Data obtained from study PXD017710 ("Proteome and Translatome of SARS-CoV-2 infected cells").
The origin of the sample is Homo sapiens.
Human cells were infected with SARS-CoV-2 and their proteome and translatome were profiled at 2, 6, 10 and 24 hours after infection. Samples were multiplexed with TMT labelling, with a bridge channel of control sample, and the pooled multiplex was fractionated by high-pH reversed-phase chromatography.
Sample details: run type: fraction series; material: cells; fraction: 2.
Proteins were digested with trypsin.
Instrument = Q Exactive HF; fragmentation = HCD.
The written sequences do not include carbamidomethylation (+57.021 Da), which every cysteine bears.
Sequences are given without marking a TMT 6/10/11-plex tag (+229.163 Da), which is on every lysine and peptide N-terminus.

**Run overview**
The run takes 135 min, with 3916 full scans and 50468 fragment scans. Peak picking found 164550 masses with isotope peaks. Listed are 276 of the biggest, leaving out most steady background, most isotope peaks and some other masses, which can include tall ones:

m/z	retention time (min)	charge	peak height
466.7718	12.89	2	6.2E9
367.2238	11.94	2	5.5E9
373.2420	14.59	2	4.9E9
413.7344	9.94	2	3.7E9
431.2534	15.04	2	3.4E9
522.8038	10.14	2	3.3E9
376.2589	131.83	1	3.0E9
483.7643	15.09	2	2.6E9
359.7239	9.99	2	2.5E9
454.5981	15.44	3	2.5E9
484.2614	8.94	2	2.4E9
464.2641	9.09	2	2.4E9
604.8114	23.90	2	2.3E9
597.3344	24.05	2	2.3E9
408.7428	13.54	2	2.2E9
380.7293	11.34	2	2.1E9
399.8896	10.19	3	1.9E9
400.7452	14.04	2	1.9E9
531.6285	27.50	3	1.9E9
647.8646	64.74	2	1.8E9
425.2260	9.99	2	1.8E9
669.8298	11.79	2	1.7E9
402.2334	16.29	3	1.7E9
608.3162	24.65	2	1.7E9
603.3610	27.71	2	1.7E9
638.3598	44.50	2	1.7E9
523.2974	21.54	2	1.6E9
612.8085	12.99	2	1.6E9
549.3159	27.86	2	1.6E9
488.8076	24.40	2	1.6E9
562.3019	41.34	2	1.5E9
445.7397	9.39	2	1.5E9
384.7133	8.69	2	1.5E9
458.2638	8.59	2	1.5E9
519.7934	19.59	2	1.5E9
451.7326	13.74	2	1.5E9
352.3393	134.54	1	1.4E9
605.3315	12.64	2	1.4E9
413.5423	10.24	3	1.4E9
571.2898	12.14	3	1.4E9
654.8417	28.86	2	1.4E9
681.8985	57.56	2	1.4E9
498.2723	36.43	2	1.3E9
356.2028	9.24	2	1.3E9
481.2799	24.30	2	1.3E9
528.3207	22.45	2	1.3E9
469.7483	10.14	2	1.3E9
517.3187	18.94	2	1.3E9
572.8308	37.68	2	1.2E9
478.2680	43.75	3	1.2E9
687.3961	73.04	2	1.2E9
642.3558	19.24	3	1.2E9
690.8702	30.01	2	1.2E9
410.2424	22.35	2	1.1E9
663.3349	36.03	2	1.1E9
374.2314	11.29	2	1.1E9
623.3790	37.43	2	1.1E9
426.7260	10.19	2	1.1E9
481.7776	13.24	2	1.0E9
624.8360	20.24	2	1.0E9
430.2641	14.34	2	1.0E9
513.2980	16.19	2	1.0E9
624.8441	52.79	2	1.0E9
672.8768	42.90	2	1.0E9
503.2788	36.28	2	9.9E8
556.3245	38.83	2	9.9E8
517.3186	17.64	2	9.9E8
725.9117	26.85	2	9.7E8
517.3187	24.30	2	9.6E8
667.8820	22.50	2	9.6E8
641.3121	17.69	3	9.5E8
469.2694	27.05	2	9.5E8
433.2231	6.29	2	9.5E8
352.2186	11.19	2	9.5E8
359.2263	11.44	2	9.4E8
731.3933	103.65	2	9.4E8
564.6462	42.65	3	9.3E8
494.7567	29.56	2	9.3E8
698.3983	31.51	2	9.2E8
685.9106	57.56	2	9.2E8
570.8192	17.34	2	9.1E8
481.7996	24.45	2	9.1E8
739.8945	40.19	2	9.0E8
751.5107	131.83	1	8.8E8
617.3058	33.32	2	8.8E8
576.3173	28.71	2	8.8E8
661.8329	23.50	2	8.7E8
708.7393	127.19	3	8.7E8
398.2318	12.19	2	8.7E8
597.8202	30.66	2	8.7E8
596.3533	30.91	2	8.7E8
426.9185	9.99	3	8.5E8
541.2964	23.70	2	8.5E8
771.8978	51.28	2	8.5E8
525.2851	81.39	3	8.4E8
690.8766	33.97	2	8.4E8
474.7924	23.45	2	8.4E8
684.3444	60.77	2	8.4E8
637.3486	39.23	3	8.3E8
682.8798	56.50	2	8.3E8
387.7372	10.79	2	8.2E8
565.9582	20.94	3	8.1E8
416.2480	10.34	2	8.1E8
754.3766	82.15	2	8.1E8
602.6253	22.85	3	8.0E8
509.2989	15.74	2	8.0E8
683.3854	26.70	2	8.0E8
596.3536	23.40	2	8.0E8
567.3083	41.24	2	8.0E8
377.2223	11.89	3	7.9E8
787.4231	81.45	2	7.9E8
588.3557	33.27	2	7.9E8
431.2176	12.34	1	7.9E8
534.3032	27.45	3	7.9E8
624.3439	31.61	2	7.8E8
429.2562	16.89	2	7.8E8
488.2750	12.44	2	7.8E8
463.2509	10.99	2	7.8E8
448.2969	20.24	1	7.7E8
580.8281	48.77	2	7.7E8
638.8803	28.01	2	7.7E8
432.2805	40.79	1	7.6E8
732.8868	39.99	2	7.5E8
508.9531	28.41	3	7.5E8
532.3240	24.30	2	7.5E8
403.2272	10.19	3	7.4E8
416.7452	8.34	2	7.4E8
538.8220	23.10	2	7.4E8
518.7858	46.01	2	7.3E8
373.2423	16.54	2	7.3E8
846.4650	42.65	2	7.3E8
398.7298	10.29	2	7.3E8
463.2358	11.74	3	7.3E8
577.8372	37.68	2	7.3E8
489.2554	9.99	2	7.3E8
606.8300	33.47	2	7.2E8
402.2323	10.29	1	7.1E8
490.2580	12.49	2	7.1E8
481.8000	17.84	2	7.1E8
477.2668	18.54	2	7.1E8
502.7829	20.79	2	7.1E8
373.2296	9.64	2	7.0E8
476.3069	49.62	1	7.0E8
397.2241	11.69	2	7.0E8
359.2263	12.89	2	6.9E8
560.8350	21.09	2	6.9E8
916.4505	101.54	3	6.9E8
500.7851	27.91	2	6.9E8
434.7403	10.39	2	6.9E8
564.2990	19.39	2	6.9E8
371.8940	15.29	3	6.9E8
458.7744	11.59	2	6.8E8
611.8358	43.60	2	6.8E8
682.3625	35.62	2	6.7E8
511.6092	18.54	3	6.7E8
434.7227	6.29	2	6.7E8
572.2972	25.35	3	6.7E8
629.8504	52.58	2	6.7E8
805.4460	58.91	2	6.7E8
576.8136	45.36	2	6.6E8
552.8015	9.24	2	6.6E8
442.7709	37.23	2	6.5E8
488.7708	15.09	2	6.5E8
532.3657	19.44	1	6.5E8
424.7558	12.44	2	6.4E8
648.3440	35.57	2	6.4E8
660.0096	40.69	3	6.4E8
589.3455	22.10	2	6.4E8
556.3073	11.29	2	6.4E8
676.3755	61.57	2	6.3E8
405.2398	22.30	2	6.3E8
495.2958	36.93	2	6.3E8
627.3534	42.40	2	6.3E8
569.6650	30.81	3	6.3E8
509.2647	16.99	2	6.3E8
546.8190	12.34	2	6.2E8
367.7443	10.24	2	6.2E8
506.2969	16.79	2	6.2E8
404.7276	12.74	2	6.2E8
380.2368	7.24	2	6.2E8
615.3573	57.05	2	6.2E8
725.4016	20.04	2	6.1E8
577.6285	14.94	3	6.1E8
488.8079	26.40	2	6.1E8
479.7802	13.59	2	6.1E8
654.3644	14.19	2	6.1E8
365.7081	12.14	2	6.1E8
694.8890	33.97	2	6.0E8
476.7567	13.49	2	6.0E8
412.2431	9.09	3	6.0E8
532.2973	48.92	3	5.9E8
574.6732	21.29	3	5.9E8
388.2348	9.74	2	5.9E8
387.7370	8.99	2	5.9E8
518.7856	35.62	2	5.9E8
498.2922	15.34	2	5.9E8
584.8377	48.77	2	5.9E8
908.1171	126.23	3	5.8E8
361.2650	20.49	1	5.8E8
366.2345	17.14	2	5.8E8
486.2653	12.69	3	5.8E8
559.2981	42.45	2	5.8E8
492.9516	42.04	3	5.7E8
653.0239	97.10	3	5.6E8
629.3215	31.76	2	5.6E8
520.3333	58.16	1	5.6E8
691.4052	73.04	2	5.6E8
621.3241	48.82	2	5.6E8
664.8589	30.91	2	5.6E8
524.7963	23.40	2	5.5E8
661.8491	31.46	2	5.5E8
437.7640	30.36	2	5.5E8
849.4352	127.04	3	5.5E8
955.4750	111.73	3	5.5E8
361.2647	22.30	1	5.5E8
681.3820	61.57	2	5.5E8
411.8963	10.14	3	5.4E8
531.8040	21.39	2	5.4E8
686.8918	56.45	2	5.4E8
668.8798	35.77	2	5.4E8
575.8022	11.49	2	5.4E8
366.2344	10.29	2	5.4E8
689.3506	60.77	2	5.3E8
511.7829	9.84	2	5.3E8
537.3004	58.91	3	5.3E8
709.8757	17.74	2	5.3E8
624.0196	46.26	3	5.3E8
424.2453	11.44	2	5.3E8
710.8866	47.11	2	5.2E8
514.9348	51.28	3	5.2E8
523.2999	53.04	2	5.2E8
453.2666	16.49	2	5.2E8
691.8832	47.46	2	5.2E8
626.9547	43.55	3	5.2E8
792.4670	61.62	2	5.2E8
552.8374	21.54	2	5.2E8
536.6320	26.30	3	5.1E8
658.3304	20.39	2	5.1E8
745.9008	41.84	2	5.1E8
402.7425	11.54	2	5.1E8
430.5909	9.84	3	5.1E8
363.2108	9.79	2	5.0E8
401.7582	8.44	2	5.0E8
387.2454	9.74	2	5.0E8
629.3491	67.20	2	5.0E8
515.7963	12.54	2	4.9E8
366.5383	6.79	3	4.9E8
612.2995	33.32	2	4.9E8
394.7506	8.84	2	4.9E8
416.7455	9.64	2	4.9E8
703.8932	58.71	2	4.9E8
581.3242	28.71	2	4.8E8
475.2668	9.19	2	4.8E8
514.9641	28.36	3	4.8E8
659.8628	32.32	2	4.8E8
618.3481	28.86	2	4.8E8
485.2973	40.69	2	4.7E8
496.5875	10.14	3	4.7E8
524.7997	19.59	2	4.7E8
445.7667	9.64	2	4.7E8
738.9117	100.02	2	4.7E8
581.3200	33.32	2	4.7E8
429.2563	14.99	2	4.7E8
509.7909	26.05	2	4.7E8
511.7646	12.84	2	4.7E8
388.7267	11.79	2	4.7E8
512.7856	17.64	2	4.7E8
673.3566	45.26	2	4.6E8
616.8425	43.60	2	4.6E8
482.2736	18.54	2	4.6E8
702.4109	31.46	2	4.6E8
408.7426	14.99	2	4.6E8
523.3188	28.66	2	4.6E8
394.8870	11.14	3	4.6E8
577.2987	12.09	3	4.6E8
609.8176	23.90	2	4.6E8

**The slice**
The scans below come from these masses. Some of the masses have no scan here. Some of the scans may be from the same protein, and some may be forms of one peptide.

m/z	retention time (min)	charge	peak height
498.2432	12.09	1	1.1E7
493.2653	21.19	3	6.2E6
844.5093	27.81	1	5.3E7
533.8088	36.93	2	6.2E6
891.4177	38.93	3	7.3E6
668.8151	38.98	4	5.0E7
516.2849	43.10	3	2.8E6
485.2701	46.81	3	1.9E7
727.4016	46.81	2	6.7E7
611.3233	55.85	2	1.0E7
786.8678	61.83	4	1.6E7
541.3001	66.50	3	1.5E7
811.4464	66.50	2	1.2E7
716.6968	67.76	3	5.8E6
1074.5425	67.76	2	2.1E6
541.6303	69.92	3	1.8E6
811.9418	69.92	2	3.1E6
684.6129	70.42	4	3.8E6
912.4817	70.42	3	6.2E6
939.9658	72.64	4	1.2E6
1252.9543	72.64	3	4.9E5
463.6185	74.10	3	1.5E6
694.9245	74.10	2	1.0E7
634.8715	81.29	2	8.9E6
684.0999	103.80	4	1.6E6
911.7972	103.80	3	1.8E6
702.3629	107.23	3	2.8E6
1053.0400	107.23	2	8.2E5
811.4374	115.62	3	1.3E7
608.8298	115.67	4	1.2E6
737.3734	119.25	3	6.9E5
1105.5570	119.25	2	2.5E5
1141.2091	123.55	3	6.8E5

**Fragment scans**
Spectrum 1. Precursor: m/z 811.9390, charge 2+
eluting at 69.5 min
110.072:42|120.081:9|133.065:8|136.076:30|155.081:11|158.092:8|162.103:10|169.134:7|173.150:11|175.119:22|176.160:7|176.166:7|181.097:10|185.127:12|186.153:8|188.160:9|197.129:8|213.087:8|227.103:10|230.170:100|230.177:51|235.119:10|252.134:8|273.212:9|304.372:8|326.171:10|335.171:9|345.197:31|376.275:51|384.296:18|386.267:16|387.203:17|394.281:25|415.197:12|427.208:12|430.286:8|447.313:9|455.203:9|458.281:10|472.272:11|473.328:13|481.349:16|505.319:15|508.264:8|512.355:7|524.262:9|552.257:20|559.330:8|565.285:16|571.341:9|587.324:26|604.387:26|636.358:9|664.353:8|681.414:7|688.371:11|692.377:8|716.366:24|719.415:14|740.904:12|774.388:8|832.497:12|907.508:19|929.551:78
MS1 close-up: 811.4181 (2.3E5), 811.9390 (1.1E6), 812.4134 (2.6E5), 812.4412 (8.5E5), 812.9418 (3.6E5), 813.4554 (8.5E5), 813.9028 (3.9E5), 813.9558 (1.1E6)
Interpretation: DLQ[Deamidated]EPEFSAK
Certainty: 99%
Assignments:
ion	m/z
y1	376.275
y2	447.313
y4	681.414
y6	907.508
b1	345.197
b2	458.281
b3	587.324
b4	716.366
a2	430.286
a3	559.330
a4	688.371
imm F	120.081
tag ion	230.170

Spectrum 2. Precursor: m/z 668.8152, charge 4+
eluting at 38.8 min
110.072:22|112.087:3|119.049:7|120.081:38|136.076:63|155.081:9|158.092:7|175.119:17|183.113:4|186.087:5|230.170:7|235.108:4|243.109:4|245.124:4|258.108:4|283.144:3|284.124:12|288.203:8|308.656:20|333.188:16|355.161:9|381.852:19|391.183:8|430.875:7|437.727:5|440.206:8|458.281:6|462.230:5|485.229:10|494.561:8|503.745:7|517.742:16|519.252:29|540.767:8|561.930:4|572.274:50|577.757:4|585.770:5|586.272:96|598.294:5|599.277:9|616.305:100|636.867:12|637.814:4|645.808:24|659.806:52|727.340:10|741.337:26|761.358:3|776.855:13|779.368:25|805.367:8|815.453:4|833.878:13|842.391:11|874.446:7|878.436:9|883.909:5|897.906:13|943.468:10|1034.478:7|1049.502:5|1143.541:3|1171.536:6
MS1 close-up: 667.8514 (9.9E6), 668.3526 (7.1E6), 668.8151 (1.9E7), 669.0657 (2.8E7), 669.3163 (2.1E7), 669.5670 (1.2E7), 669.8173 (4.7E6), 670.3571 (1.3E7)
Interpretation: TREEECHFYAGGQVYPGEASR
Certainty: 99%
Assignments:
ion	m/z
y1	175.119
y3	333.188
y4	462.230
y5	519.252
y6	616.305
y6++	308.656
y7	779.368
y8	878.436
b5	874.446
b5++	437.727
b6	1034.478
b6++	517.742
b7	1171.536
b7++	586.272
b7+++	391.183
b8++	659.806
b8+++	440.206
b9++	741.337
b9+++	494.561
b10++	776.855
b11++	805.367
b12++	833.878
b13++	897.906
y1-NH3	158.092
y2-NH3	245.124
y6-H2O	598.294
y6-NH3	599.277
y7-H2O	761.358
b7-NH3++	577.757
a7	1143.541
PG internal	155.081
GQ internal	186.087
YA internal	235.108
GGQ internal	243.109
GEA internal	258.108
PGE internal	284.124
PGEA internal	355.161
imm H	110.072
imm R-NH3	112.087
imm F	120.081
imm Y	136.076
tag ion	230.170

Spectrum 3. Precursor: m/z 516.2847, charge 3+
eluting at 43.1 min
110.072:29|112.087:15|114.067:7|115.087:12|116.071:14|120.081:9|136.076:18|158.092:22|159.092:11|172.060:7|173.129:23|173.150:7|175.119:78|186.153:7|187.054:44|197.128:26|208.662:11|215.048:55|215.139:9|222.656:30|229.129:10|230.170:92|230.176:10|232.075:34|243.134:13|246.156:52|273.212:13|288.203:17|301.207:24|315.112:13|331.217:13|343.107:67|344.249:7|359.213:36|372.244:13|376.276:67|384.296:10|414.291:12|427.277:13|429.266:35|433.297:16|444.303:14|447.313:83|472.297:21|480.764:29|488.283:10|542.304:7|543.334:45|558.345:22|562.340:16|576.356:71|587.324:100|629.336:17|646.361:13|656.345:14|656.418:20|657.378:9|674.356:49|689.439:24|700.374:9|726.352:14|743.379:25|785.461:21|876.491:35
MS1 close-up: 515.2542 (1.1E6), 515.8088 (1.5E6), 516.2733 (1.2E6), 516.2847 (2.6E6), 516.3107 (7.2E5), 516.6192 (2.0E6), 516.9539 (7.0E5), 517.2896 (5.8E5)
Interpretation: ELDSLNSDRLR
Certainty: 99%
Assignments:
ion	m/z
y1	175.119
y2	288.203
y3	444.303
y3++	222.656
y5	646.361
y8++	480.764
b1	359.213
b2	472.297
b3	587.324
b4	674.356
y1-NH3	158.092
y3-NH3	427.277
y4-NH3	542.304
y5-NH3	629.336
y6-NH3	743.379
b4-H2O	656.345
a1	331.217
imm R-NH3	112.087
tag ion	230.170

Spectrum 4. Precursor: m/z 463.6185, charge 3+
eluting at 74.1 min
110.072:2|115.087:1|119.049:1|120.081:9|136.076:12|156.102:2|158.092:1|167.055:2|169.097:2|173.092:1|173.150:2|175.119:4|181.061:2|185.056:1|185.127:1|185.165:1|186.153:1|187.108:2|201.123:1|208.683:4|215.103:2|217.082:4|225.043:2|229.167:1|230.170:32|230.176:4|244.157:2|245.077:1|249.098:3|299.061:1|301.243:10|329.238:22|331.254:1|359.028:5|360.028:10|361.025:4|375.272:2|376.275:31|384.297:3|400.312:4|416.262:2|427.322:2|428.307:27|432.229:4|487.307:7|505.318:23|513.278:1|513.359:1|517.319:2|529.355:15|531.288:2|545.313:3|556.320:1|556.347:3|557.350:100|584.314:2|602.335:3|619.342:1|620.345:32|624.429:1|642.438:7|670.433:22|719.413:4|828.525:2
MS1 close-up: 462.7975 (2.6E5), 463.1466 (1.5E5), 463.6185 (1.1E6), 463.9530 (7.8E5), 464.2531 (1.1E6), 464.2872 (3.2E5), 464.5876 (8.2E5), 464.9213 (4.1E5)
Interpretation: VVEIVDEK
Certainty: 99%
Assignments:
ion	m/z
y1	376.275
y2	505.318
y3	620.345
y4	719.413
b1	329.238
b2	428.307
b3	557.350
b4	670.433
y2-H2O	487.307
y2-H2O++	244.157
y3-H2O	602.335
a1	301.243
a2	400.312
a3	529.355
a4	642.438
VD-CO internal	187.108
VD internal	215.103
DE-CO internal	217.082
DE internal	245.077
tag ion	230.170

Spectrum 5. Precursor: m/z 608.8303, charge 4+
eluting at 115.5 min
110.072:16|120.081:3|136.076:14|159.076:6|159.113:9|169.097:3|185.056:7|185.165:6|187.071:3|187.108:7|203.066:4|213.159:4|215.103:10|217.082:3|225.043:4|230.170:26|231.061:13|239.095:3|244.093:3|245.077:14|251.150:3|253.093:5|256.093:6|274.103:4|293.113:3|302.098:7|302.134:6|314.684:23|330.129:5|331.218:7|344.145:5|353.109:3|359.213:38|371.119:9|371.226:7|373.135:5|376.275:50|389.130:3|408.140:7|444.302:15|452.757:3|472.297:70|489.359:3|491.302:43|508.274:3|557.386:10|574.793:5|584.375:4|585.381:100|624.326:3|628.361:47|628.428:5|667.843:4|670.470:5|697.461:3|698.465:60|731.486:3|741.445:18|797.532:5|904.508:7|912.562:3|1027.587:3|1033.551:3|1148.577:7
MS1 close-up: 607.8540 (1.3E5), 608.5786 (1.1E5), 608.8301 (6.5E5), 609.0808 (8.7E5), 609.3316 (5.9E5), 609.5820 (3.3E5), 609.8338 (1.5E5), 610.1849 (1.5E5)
Interpretation: EIILVDDASVDEYLHDK
Certainty: 99%
Assignments:
ion	m/z
y1	376.275
y2	491.302
y3	628.361
y3++	314.684
y4	741.445
y4++	371.226
y5	904.508
y5++	452.757
y6	1033.551
y7	1148.577
y7++	574.793
y8++	624.326
y9++	667.843
b1	359.213
b2	472.297
b3	585.381
b4	698.465
b5	797.532
b6	912.562
b7	1027.587
y6-H2O++	508.274
a1	331.218
a2	444.302
a3	557.386
a4	670.470
AS internal	159.076
SV-CO internal	159.113
SV-H2O internal	169.097
LV-CO internal	185.165
DA internal	187.071
SV internal	187.108
DD-CO internal	203.066
LV internal	213.159
VD internal	215.103
DE-CO internal	217.082
DD internal	231.061
DE internal	245.077
LH internal	251.150
HD internal	253.093
DAS-H2O internal	256.093
DAS internal	274.103
EY internal	293.113
DDA internal	302.098
SVD internal	302.134
VDD internal	330.129
VDE internal	344.145
DDAS internal	389.130
DEY internal	408.140
imm H	110.072
imm Y	136.076
tag ion	230.170

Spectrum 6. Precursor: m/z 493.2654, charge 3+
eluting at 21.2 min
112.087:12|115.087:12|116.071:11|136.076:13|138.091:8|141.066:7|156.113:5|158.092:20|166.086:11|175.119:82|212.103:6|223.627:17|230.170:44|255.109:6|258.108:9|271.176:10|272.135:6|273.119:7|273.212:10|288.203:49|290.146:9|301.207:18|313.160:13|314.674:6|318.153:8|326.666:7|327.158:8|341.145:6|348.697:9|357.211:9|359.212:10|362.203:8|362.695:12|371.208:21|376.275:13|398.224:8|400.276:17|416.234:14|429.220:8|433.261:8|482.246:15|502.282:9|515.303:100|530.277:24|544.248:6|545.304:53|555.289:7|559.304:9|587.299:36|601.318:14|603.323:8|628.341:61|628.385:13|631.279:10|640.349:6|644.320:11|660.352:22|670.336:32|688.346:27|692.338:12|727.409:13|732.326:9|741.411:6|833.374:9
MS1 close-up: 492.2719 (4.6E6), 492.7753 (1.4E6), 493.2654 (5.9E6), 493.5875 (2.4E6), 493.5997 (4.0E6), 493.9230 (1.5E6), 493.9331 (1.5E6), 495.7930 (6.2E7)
Interpretation: AVDITTSDRDR
Certainty: 99%
Assignments:
ion	m/z
y1	175.119
y2	290.146
y3++	223.627
y8++	482.246
b1	301.207
b2	400.276
b3	515.303
b4	628.385
y1-NH3	158.092
y2-H2O	272.135
y2-NH3	273.119
y3-NH3	429.220
y4-NH3	544.248
y5-NH3	631.279
y6-NH3	732.326
y7-NH3	833.374
a1	273.212
imm R-NH3	112.087
tag ion	230.170

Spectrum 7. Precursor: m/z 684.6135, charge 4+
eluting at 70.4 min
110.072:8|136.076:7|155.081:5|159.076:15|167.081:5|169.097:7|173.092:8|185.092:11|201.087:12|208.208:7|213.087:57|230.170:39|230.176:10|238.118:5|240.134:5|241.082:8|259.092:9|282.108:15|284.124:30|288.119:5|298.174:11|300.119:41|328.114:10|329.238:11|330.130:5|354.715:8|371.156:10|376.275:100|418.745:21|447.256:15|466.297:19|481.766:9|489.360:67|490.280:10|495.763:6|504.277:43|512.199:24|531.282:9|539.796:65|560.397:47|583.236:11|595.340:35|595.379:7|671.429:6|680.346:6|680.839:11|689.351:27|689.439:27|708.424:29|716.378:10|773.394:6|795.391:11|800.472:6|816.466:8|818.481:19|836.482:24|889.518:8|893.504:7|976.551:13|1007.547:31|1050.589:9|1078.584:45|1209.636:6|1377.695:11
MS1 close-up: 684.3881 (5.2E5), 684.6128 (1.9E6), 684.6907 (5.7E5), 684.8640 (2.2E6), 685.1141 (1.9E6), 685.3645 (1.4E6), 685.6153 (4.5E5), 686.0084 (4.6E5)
Interpretation: VHELQGNAPSDPDAVSAEEALK
Certainty: 99%
Assignments:
ion	m/z
y1	376.275
y2	489.360
y3	560.397
y4	689.439
y5	818.481
y6	889.518
y7	976.551
b1	329.238
b2	466.297
b3	595.340
b3++	298.174
b4	708.424
b4++	354.715
b5	836.482
b5++	418.745
b6	893.504
b6++	447.256
b7	1007.547
b7++	504.277
b8	1078.584
b8++	539.796
b11	1377.695
b11++	689.351
b13++	795.391
y4-H2O	671.429
y5-H2O	800.472
b7-NH3++	495.763
b8-NH3++	531.282
b11-NH3++	680.839
a8	1050.589
SA internal	159.076
PS-H2O internal	167.081
AP internal	169.097
AE-CO internal	173.092
PS internal	185.092
AE internal	201.087
DP internal	213.087
EE-H2O internal	241.082
EE internal	259.092
PSD-H2O internal	282.108
PDA internal	284.124
SAE internal	288.119
PSD internal	300.119
DPD internal	328.114
AEE internal	330.130
APSD internal	371.156
PSDPD internal	512.199
PSDPDA internal	583.236
imm H	110.072
tag ion	230.170

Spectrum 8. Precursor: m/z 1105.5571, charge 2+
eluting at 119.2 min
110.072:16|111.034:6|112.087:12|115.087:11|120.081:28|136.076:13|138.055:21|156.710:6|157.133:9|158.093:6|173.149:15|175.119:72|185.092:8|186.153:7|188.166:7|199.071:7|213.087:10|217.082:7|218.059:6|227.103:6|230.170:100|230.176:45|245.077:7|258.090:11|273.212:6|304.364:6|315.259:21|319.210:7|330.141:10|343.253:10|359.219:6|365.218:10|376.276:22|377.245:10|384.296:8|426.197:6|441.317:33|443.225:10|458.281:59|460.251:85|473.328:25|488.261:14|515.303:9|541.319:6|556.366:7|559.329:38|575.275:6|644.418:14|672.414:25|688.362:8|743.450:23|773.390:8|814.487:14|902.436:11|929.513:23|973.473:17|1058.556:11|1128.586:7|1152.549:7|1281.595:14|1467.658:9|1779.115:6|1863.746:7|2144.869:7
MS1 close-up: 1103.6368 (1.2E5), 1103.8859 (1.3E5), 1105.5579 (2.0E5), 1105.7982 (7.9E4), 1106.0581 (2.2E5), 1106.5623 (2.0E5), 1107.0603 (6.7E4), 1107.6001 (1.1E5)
Interpretation: IDTIAADESFTELDLGDR
Certainty: 99%
Assignments:
ion	m/z
y1	175.119
y4	460.251
y5	575.275
y6	688.362
y10	1152.549
y11	1281.595
y13	1467.658
b1	343.253
b2	458.281
b3	559.329
b4	672.414
b5	743.450
b6	814.487
b7	929.513
b8	1058.556
y1-NH3	158.093
y3-NH3	330.141
y4-NH3	443.225
b3-H2O	541.319
a1	315.259
a4	644.418
DT-H2O internal	199.071
DT internal	217.082
DE internal	245.077
imm R-NH3	112.087
imm F	120.081
tag ion	230.170

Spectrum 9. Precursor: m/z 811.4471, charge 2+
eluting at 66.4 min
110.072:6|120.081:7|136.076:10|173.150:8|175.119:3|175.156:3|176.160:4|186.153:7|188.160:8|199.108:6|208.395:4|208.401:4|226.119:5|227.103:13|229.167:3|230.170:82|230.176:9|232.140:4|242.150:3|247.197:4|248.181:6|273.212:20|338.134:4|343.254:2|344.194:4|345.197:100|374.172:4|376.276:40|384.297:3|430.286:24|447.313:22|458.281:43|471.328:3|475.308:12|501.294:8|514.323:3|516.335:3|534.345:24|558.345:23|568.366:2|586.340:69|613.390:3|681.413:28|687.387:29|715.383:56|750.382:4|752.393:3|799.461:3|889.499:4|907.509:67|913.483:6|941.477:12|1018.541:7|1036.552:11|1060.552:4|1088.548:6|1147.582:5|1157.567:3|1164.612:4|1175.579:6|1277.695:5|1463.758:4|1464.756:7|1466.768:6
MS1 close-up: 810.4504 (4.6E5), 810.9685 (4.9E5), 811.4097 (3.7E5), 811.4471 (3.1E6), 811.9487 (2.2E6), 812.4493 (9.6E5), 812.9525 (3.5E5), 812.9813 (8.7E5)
Compared with scan 1, the neutral mass is about 0.98 Da lighter. Shared peaks include scan 1's b1, b2, y1, y2, y4 and y6. Shifted by that mass: that scan's b3 to 586.340, b4 to 715.383.
Interpretation: DLQEPEFSAK
Certainty: 99%
Assignments:
ion	m/z
y1	376.276
y2	447.313
y3	534.345
y4	681.413
y6	907.509
y7	1036.552
y8	1164.612
y9	1277.695
b1	345.197
b2	458.281
b3	586.340
b4	715.383
b6	941.477
b7	1088.548
b8	1175.579
y3-H2O	516.335
y6-H2O	889.499
y7-H2O	1018.541
y8-NH3	1147.582
b8-H2O	1157.567
a2	430.286
a3	558.345
a4	687.387
a6	913.483
a7	1060.552
EP-CO internal	199.108
EP internal	227.103
LQ internal	242.150
PEF internal	374.172
imm F	120.081
tag ion	230.170

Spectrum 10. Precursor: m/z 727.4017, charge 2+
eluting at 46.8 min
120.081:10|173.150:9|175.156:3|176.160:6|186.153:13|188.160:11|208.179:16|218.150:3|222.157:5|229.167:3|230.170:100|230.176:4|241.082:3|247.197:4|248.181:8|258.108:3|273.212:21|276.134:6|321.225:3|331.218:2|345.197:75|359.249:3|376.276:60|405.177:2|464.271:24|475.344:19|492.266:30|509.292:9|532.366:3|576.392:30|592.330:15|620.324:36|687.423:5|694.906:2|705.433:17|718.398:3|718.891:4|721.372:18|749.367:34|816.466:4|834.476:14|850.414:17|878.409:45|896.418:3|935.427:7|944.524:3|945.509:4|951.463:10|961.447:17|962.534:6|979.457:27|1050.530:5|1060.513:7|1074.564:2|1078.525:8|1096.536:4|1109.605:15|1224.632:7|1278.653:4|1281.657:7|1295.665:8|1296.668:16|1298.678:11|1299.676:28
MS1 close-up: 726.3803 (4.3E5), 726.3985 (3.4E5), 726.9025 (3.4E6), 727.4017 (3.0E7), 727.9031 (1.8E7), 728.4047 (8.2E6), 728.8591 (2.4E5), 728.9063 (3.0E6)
Interpretation: DFQEETVK
Certainty: 99%
Assignments:
ion	m/z
y1	376.276
y2	475.344
y3	576.392
y4	705.433
y5	834.476
y6	962.534
y7	1109.605
b1	345.197
b2	492.266
b3	620.324
b4	749.367
b5	878.409
b6	979.457
b7	1078.525
y1-NH3	359.249
y4-H2O	687.423
y5-H2O	816.466
y6-H2O	944.524
y6-NH3	945.509
b6-H2O	961.447
b7-H2O	1060.513
a2	464.271
a3	592.330
a4	721.372
a5	850.414
a6	951.463
a7	1050.530
prec-H2O++	718.398
prec-NH3++	718.891
QE internal	258.108
FQ internal	276.134
FQE internal	405.177
imm F	120.081
tag ion	230.170

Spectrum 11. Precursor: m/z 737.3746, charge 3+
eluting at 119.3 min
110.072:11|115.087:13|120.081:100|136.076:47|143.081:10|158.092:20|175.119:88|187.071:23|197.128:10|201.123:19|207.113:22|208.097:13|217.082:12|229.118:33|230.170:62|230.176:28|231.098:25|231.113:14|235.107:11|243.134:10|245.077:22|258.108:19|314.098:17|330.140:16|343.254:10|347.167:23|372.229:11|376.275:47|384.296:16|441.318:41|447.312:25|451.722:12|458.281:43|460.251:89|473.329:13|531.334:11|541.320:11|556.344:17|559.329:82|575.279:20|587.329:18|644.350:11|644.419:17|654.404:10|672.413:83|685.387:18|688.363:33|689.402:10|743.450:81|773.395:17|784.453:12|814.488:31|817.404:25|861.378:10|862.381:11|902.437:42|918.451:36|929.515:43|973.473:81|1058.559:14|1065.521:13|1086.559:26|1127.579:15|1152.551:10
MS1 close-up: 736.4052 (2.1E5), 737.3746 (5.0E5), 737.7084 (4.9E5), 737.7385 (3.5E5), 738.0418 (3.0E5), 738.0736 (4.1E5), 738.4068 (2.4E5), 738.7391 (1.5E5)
The same neutral mass as scan 8, in a different charge state and at about the same time. The peaks in common include that scan's b6, b7, b8, y1, y4, y5, y6 and y10.
Interpretation: IDTIAADESFTELDLGDR
Certainty: 99%
Assignments:
ion	m/z
y1	175.119
y3	347.167
y4	460.251
y5	575.279
y6	688.363
y7	817.404
y8	918.451
y9	1065.521
y10	1152.551
b1	343.254
b2	458.281
b3	559.329
b4	672.413
b5	743.450
b6	814.488
b7	929.515
b8	1058.559
y1-NH3	158.092
y3-NH3	330.140
b3-H2O	541.320
b4-H2O	654.404
b9-H2O	1127.579
a3	531.334
a4	644.419
AA-CO internal	115.087
AA internal	143.081
AD internal	187.071
LD-CO internal	201.123
SF-CO internal	207.113
DT internal	217.082
LD internal	229.118
TE internal	231.098
SF internal	235.107
EL internal	243.134
DE internal	245.077
AAD internal	258.108
imm F	120.081
tag ion	230.170

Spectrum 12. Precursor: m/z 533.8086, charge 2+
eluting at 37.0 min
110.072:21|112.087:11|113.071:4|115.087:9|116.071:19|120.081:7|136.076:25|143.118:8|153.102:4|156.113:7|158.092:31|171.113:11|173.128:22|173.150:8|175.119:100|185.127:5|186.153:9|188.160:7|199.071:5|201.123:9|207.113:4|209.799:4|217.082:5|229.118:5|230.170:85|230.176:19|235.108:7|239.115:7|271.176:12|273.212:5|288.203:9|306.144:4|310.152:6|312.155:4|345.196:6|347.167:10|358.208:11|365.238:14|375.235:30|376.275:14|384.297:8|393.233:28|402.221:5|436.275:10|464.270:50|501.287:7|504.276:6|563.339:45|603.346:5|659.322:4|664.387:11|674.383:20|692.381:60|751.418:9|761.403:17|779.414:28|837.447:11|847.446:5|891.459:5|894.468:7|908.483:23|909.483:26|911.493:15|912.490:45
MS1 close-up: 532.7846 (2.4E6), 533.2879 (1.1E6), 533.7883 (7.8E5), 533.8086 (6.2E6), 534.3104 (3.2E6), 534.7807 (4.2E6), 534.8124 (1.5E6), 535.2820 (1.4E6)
Interpretation: YAVESIR
Certainty: 99%
Assignments:
ion	m/z
y1	175.119
y2	288.203
y3	375.235
y4	504.276
y5	603.346
y6	674.383
b1	393.233
b2	464.270
b3	563.339
b4	692.381
b5	779.414
y1-NH3	158.092
y2-NH3	271.176
y3-NH3	358.208
b5-H2O	761.403
a1	365.238
a2	436.275
a4	664.387
a5	751.418
AV-CO internal	143.118
AV internal	171.113
SI-CO internal	173.128
ES-H2O internal	199.071
SI internal	201.123
ES internal	217.082
VE internal	229.118
imm R-NH3	112.087
imm Y	136.076
tag ion	230.170

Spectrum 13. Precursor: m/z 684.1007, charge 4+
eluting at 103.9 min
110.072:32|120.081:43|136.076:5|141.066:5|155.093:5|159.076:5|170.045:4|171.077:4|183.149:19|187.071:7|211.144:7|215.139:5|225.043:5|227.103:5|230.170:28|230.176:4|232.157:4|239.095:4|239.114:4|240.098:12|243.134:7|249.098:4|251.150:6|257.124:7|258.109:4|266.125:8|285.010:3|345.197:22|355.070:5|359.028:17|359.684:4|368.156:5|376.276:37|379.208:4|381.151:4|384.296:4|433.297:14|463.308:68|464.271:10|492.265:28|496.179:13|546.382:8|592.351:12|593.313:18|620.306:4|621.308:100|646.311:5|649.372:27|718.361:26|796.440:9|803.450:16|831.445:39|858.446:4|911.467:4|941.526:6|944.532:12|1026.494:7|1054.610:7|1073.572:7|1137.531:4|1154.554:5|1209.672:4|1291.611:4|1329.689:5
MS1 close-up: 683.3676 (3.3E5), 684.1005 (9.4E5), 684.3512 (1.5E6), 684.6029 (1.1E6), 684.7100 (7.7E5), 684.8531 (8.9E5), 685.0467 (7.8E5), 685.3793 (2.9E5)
Interpretation: DFEPILEQQIHQDDFGESK
Certainty: 99%
Assignments:
ion	m/z
y1	376.276
y2	463.308
y2++	232.157
y3	592.351
y4	649.372
y5	796.440
y6	911.467
y7	1026.494
y8	1154.554
y9	1291.611
y9++	646.311
b1	345.197
b2	492.265
b3	621.308
b4	718.361
b5	831.445
b6	944.532
b7	1073.572
b9	1329.689
y8-NH3	1137.531
a2	464.271
a3	593.313
a5	803.450
GE-CO internal	159.076
PI-CO internal	183.149
GE internal	187.071
PI internal	211.144
LE-CO internal	215.139
EP internal	227.103
EQ-H2O internal	240.098
LE internal	243.134
IH internal	251.150
QQ internal	257.124
EQ internal	258.109
HQ internal	266.125
QIH internal	379.208
HQD internal	381.151
HQDD internal	496.179
imm H	110.072
imm F	120.081
tag ion	230.170

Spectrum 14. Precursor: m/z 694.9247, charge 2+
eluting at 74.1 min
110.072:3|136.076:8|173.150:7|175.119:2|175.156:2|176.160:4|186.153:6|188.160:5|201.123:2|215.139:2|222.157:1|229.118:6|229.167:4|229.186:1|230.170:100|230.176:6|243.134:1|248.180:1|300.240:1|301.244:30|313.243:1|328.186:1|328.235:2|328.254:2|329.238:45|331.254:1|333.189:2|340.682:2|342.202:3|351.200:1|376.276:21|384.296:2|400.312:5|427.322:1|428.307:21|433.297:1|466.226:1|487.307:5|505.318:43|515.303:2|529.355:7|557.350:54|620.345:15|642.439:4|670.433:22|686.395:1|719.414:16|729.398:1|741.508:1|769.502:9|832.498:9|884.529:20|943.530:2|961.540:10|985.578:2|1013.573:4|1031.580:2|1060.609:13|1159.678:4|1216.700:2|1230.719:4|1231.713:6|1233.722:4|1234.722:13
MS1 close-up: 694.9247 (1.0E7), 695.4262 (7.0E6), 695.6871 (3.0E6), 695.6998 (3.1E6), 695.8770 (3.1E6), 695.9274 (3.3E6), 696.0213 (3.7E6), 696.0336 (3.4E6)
The same neutral mass as scan 4, in a different charge state and at about the same time. The peaks in common include that scan's b1, b2, b3, b4, y1, y2, y3 and y4.
Interpretation: VVEIVDEK
Certainty: 99%
Assignments:
ion	m/z
y1	376.276
y2	505.318
y3	620.345
y4	719.414
y5	832.498
y6	961.540
y7	1060.609
b1	329.238
b2	428.307
b3	557.350
b4	670.433
b5	769.502
b6	884.529
b7	1013.573
y2-H2O	487.307
y6-H2O	943.530
a1	301.244
a2	400.312
a3	529.355
a4	642.439
a5	741.508
a7	985.578
VE-CO internal	201.123
EI-CO internal	215.139
VE internal	229.118
EI internal	243.134
IVD internal	328.186
VEI internal	342.202
tag ion	230.170

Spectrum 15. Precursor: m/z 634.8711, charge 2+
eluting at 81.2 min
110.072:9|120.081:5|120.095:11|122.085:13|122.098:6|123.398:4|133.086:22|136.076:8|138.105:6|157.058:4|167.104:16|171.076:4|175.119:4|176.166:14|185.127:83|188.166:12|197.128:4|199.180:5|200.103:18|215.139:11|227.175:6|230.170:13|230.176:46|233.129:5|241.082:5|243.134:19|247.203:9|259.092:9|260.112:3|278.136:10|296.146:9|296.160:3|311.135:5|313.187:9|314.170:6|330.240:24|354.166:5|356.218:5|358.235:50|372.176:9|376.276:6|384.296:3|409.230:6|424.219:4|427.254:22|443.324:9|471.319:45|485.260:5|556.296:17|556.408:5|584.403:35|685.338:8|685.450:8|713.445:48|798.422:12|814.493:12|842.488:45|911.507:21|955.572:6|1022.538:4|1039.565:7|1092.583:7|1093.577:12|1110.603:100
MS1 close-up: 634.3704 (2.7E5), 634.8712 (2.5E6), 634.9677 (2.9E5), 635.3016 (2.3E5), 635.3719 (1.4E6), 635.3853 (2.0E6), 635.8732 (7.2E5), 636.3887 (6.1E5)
Interpretation: LQLEMHLR
Certainty: 55%
Competing matches: QLLEMHLR (30%)
These differ by one swap of neighbours.
Assignments, assuming the first:
ion	m/z
y1	175.119
y4	556.296
y5	685.338
y6	798.422
b2	471.319
b3	584.403
b4	713.445
a2	443.324
a3	556.408
imm H	110.072
tag ion	230.170

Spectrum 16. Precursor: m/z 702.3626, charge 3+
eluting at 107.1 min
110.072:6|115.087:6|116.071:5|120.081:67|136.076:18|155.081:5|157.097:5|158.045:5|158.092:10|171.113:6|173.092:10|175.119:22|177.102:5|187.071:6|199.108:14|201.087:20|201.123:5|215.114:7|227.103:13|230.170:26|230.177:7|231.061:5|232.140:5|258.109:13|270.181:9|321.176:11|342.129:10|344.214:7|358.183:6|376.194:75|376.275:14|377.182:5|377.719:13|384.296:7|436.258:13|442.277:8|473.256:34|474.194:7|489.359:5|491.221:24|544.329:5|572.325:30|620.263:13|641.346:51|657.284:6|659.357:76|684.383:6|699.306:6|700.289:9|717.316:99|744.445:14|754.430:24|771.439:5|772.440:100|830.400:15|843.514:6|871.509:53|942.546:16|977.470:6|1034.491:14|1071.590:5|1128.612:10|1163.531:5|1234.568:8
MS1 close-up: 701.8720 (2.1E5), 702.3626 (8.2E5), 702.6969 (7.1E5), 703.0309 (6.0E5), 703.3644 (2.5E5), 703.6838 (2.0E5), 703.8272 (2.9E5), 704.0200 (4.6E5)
Interpretation: NEVSLVAEGFLPEDGSGR
Certainty: 99%
Assignments:
ion	m/z
y1	175.119
y2	232.140
y4	376.194
y5	491.221
y6	620.263
y7	717.316
y8	830.400
y9	977.470
y10	1034.491
y11	1163.531
y12	1234.568
b1	344.214
b2	473.256
b3	572.325
b4	659.357
b5	772.440
b6	871.509
b7	942.546
b8	1071.590
b9	1128.612
y1-NH3	158.092
y2-NH3	215.114
y4-H2O	358.183
y5-NH3	474.194
y7-H2O	699.306
y7-NH3	700.289
b4-H2O	641.346
b5-H2O	754.430
a3	544.329
a5	744.445
a6	843.514
VA internal	171.113
AE-CO internal	173.092
EG internal	187.071
PE-CO internal	199.108
AE internal	201.087
SL internal	201.123
PE internal	227.103
AEG internal	258.109
PED internal	342.129
imm F	120.081
tag ion	230.170

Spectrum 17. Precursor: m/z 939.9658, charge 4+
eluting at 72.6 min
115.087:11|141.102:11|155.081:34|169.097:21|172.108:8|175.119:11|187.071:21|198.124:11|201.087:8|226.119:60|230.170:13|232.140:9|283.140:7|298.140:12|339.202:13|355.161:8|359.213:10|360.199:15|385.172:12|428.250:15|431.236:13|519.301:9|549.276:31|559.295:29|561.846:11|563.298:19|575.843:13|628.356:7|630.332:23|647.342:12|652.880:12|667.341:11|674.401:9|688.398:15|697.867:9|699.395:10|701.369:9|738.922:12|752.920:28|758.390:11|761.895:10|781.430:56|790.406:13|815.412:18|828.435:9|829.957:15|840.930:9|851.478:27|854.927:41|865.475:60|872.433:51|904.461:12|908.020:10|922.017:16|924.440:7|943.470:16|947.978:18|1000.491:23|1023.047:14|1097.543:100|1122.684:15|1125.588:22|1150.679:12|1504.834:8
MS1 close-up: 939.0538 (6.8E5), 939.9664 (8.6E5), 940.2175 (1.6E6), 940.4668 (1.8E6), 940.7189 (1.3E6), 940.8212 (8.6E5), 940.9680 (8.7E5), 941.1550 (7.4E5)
Interpretation: ESPRPLQLPGAEGPAISDGEEGGGEPGAGGGAAGAAGAGR
Certainty: 99%
Assignments:
ion	m/z
y1	175.119
y2	232.140
y4	360.199
y5	431.236
y7	559.295
y8	630.332
y9	701.369
y10	758.390
y11	815.412
y12	872.433
y13	943.470
y14	1000.491
y15	1097.543
y15++	549.276
b1	359.213
b4	699.395
b7++	519.301
b8	1150.679
b8++	575.843
b10++	652.880
b11++	688.398
b12	1504.834
b12++	752.920
b13++	781.430
b14++	829.957
b15++	865.475
b16++	922.017
b18++	1023.047
a8	1122.684
PA-CO internal	141.102
PG internal	155.081
PA internal	169.097
EG internal	187.071
AE internal	201.087
PGA internal	226.119
PGAG internal	283.140
PLQ internal	339.202
PGAE internal	355.161
tag ion	230.170

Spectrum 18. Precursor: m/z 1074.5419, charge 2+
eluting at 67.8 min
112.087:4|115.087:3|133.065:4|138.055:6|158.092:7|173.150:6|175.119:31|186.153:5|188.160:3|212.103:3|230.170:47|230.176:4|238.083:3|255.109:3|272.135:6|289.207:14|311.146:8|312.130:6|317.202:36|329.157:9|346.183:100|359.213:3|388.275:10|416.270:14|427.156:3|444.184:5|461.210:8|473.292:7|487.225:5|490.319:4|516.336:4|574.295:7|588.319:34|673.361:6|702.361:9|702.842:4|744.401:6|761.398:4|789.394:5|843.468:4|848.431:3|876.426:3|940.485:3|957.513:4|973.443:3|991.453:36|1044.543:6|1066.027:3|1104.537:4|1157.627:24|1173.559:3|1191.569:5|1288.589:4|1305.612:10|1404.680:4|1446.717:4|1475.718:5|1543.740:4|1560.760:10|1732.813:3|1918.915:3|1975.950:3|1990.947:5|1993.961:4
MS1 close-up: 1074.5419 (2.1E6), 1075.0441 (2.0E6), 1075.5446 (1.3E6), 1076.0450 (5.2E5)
Interpretation: SVGDNSSDLSNVAVIDGNR
Certainty: 99%
Assignments:
ion	m/z
y1	175.119
y3	346.183
y4	461.210
y5	574.295
y6	673.361
y7	744.401
y8	843.468
y9	957.513
y10	1044.543
y11	1157.627
y14	1446.717
y15	1560.760
y17	1732.813
b1	317.202
b2	416.270
b3	473.292
b4	588.319
b5	702.361
b6	789.394
b7	876.426
b8	991.453
b9	1104.537
b10	1191.569
b11	1305.612
b12	1404.680
b13	1475.718
y1-NH3	158.092
y2-NH3	272.135
y3-NH3	329.157
y4-NH3	444.184
y9-NH3	940.485
y15-NH3	1543.740
b8-H2O	973.443
b10-H2O	1173.559
b11-NH3	1288.589
a1	289.207
a2	388.275
a6	761.398
a7	848.431
prec-NH3++	1066.027
imm R-NH3	112.087
tag ion	230.170

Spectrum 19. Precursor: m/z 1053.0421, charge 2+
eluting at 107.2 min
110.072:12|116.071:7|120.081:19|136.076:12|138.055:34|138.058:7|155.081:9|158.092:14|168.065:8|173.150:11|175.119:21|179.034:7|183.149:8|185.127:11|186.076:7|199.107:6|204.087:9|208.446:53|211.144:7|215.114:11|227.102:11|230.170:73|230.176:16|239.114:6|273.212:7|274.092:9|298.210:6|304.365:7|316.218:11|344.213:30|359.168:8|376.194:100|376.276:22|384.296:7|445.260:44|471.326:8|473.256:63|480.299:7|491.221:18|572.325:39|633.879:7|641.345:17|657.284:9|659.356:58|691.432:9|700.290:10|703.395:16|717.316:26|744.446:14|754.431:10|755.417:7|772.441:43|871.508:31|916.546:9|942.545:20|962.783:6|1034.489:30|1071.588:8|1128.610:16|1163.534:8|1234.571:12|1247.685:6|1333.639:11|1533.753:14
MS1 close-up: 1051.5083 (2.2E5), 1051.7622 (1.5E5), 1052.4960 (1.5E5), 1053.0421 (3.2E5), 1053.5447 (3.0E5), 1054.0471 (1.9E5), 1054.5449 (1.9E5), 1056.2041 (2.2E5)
The same neutral mass as scan 16, at another charge and at about the same time. Recurring here: scan 16's b9, y1, y4, y5, y7, y10, y11 and y12.
Interpretation: NEVSLVAEGFLPEDGSGR
Certainty: 99%
Assignments:
ion	m/z
y1	175.119
y4	376.194
y5	491.221
y7	717.316
y10	1034.489
y11	1163.534
y12	1234.571
y13	1333.639
y15	1533.753
b1	344.213
b2	473.256
b3	572.325
b4	659.356
b5	772.441
b6	871.508
b7	942.545
b8	1071.588
b9	1128.610
y1-NH3	158.092
y2-NH3	215.114
y4-NH3	359.168
y7-NH3	700.290
b4-H2O	641.345
b5-H2O	754.431
b5-NH3	755.417
a1	316.218
a2	445.260
a5	744.446
LP-CO internal	183.149
PE-CO internal	199.107
LP internal	211.144
PE internal	227.102
imm F	120.081
tag ion	230.170

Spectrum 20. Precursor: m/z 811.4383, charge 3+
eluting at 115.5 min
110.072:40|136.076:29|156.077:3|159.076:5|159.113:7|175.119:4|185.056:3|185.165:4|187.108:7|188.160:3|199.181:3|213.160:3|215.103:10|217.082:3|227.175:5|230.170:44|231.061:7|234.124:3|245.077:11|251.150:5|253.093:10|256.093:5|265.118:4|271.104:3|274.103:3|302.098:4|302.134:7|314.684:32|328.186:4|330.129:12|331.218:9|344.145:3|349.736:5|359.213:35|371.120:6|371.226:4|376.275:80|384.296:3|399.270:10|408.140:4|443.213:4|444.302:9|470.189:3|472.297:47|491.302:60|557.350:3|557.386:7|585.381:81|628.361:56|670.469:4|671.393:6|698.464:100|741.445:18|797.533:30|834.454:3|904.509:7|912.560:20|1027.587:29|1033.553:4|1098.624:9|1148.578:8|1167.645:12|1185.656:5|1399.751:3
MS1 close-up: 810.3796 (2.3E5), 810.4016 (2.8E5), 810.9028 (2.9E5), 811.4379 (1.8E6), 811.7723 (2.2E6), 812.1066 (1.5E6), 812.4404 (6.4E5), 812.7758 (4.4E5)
The same neutral mass as scan 5, at another charge and at about the same time. The peaks in common include scan 5's y2, y3, y3++, y4, y4++, y5, y6 and y7.
Interpretation: EIILVDDASVDEYLHDK
Certainty: 99%
Assignments:
ion	m/z
y1	376.275
y2	491.302
y3	628.361
y3++	314.684
y4	741.445
y4++	371.226
y5	904.509
y6	1033.553
y7	1148.578
b1	359.213
b2	472.297
b3	585.381
b4	698.464
b5	797.533
b6	912.560
b7	1027.587
b8	1098.624
b9	1185.656
b11	1399.751
b9-H2O	1167.645
a1	331.218
a2	444.302
a3	557.386
a4	670.469
AS internal	159.076
SV-CO internal	159.113
LV-CO internal	185.165
SV internal	187.108
II-CO internal	199.181
LV internal	213.160
VD internal	215.103
DE-CO internal	217.082
II internal	227.175
DD internal	231.061
DE internal	245.077
LH internal	251.150
HD internal	253.093
DAS-H2O internal	256.093
DAS internal	274.103
DDA internal	302.098
SVD internal	302.134
LVD internal	328.186
VDD internal	330.129
VDE internal	344.145
DEY internal	408.140
LVDD internal	443.213
imm H	110.072
imm Y	136.076
tag ion	230.170

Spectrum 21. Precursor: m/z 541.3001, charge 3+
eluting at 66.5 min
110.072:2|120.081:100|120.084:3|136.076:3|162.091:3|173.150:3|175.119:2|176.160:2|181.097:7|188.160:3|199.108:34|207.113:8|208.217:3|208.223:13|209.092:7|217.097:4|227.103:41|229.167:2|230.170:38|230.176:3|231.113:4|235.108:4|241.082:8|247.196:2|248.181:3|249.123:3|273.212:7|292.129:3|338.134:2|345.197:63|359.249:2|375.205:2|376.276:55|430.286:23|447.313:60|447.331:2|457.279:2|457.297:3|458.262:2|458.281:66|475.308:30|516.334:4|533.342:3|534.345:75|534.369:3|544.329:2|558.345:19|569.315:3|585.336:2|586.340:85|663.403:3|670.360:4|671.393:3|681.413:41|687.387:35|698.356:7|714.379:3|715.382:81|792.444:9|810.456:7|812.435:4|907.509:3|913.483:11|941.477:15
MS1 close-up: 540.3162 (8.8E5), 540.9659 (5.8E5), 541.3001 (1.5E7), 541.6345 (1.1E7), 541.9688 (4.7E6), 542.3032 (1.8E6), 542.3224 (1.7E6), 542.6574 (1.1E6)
Same neutral mass as scan 9, at another charge and at about the same time. Shared peaks include that scan's b3, b4, b6, y1, y2, y3, y4 and y6.
Interpretation: DLQEPEFSAK
Certainty: 99%
Assignments:
ion	m/z
y1	376.276
y2	447.313
y3	534.345
y4	681.413
y5	810.456
y6	907.509
b1	345.197
b2	458.281
b3	586.340
b4	715.382
b5	812.435
b6	941.477
y1-NH3	359.249
y3-H2O	516.334
y4-H2O	663.403
y5-H2O	792.444
b3-NH3	569.315
b4-NH3	698.356
a2	430.286
a3	558.345
a4	687.387
a6	913.483
EP-CO internal	199.108
FS-CO internal	207.113
EP-H2O internal	209.092
FS-H2O internal	217.097
EP internal	227.103
FS internal	235.108
imm F	120.081
tag ion	230.170

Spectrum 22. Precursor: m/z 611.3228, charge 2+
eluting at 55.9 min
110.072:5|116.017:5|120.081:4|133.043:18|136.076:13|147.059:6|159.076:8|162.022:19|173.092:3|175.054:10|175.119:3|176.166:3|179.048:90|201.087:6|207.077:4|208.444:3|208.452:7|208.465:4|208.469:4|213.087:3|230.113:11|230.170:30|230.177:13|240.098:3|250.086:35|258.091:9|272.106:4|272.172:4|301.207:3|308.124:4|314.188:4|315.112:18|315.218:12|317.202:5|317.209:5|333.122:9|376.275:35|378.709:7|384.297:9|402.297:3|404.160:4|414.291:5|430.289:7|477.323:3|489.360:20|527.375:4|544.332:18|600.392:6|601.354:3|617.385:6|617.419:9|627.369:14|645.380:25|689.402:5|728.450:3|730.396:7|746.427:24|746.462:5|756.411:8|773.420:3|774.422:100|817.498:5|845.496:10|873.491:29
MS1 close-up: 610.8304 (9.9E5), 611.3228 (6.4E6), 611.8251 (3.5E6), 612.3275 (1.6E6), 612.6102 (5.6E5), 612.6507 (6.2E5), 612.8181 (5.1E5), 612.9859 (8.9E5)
Interpretation: SINTEVVAC
Certainty: 99%
Assignments:
ion	m/z
y1	179.048
y2	250.086
b1	317.202
b2	430.289
b3	544.332
b4	645.380
b5	774.422
b6	873.491
b4-H2O	627.369
b5-H2O	756.411
a2	402.297
a4	617.385
a5	746.427
a6	845.496
imm C(cam)	133.043
tag ion	230.170

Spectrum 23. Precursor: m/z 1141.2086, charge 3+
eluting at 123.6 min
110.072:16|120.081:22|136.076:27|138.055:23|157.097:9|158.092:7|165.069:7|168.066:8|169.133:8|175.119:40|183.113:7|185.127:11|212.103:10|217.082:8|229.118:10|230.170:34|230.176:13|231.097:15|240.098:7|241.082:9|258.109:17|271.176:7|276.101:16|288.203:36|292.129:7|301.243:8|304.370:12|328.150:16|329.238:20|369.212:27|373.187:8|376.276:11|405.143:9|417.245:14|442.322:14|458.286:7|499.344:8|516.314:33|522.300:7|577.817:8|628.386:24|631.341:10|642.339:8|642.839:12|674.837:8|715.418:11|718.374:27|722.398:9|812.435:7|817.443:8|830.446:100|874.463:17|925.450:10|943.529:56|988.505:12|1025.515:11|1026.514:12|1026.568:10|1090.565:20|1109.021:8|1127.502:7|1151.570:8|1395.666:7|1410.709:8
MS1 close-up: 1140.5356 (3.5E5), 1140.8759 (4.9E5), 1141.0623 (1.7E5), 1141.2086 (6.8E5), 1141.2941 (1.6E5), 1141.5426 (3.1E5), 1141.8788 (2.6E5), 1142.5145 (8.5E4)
Interpretation: VIGESDIM[Oxidation]QEFLSESDENYNGVSDVELR via the M+2 peak
Certainty: 98%
Assignments:
ion	m/z
y1	175.119
y2	288.203
y3	417.245
y4	516.314
y5	631.341
y6	718.374
y7	817.443
y8	874.463
y9	988.505
y10	1151.570
b1	329.238
b2	442.322
b3	499.344
b4	628.386
b5	715.418
b6	830.446
b7	943.529
b8	1090.565
y1-NH3	158.092
y2-NH3	271.176
b6-H2O	812.435
b8-CH4SO	1026.568
a1	301.243
GV internal	157.097
ES internal	217.082
DI internal	229.118
QE-H2O internal	240.098
QE internal	258.109
M[Oxidation]Q internal	276.101
M[Oxidation]QE internal	405.143
imm F	120.081
imm Y	136.076
tag ion	230.170

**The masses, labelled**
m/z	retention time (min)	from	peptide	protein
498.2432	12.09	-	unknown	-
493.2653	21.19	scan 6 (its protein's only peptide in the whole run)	AVDITTSDRDR	IHH (or a close relative) (rests on one peptide)
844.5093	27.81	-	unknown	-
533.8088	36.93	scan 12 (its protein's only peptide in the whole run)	YAVESIR	GFM2 (rests on one peptide)
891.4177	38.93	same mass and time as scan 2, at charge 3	TREEECHFYAGGQVYPGEASR	PRDX4
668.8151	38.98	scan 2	TREEECHFYAGGQVYPGEASR	PRDX4
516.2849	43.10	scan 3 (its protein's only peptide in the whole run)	ELDSLNSDRLR	BDH1 (rests on one peptide)
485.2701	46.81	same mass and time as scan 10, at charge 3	DFQEETVK	LARP1
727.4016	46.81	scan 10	DFQEETVK	LARP1
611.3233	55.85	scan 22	SINTEVVAC	PRDX4
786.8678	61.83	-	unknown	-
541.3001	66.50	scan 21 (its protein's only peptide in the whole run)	DLQEPEFSAK	HNMT (rests on one peptide)
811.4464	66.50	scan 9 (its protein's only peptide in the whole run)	DLQEPEFSAK	HNMT (rests on one peptide)
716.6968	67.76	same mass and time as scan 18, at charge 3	SVGDNSSDLSNVAVIDGNR	ELP1
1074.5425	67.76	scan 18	SVGDNSSDLSNVAVIDGNR	ELP1
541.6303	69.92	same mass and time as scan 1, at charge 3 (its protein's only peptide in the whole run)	DLQ[Deamidated]EPEFSAK	HNMT (rests on one peptide)
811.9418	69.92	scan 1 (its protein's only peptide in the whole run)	DLQ[Deamidated]EPEFSAK	HNMT (rests on one peptide)
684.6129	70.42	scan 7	VHELQGNAPSDPDAVSAEEALK	ELP1
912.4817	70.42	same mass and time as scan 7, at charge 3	VHELQGNAPSDPDAVSAEEALK	ELP1
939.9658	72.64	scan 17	ESPRPLQLPGAEGPAISDGEEGGGEPGAGGGAAGAAGAGR	LARP1
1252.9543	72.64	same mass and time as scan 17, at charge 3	ESPRPLQLPGAEGPAISDGEEGGGEPGAGGGAAGAAGAGR	LARP1
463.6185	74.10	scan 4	VVEIVDEK	LARP1
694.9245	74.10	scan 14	VVEIVDEK	LARP1
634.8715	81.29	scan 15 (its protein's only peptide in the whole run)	LQLEMHLR (uncertain)	KIF20A, if the peptide is right (rests on one peptide)
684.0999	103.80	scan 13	DFEPILEQQIHQDDFGESK	ELP1
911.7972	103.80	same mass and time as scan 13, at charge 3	DFEPILEQQIHQDDFGESK	ELP1
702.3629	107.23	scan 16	NEVSLVAEGFLPEDGSGR	ELP1
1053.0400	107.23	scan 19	NEVSLVAEGFLPEDGSGR	ELP1
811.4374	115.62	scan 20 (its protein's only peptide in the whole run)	EIILVDDASVDEYLHDK	GALNT3 (rests on one peptide)
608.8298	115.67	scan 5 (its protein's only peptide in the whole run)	EIILVDDASVDEYLHDK	GALNT3 (rests on one peptide)
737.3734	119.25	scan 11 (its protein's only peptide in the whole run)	IDTIAADESFTELDLGDR	EPHA5 (rests on one peptide)
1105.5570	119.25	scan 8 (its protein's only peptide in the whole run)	IDTIAADESFTELDLGDR	EPHA5 (rests on one peptide)
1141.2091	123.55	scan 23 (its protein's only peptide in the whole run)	VIGESDIM[Oxidation]QEFLSESDENYNGVSDVELR via the M+2 peak	SNX27 (rests on one peptide)

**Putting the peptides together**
- Scans 2 and 22: 2 peptides of Peroxiredoxin-4 (PRDX4, Q13162). These scans cover residues 46-66 and 140-148 of its 271 residues.
- Scans 4, 10, 14 and 17: 3 peptides of La-related protein 1 (LARP1, Q6PKG0). These scans cover residues 74-113, 466-473 and 973-980 of its 1096 residues.
- Scans 7, 13, 16, 18 and 19: 4 peptides of Elongator complex protein 1 (ELP1, O95163). These scans cover residues 53-70, 139-157, 380-398 and 858-879 of its 1332 residues.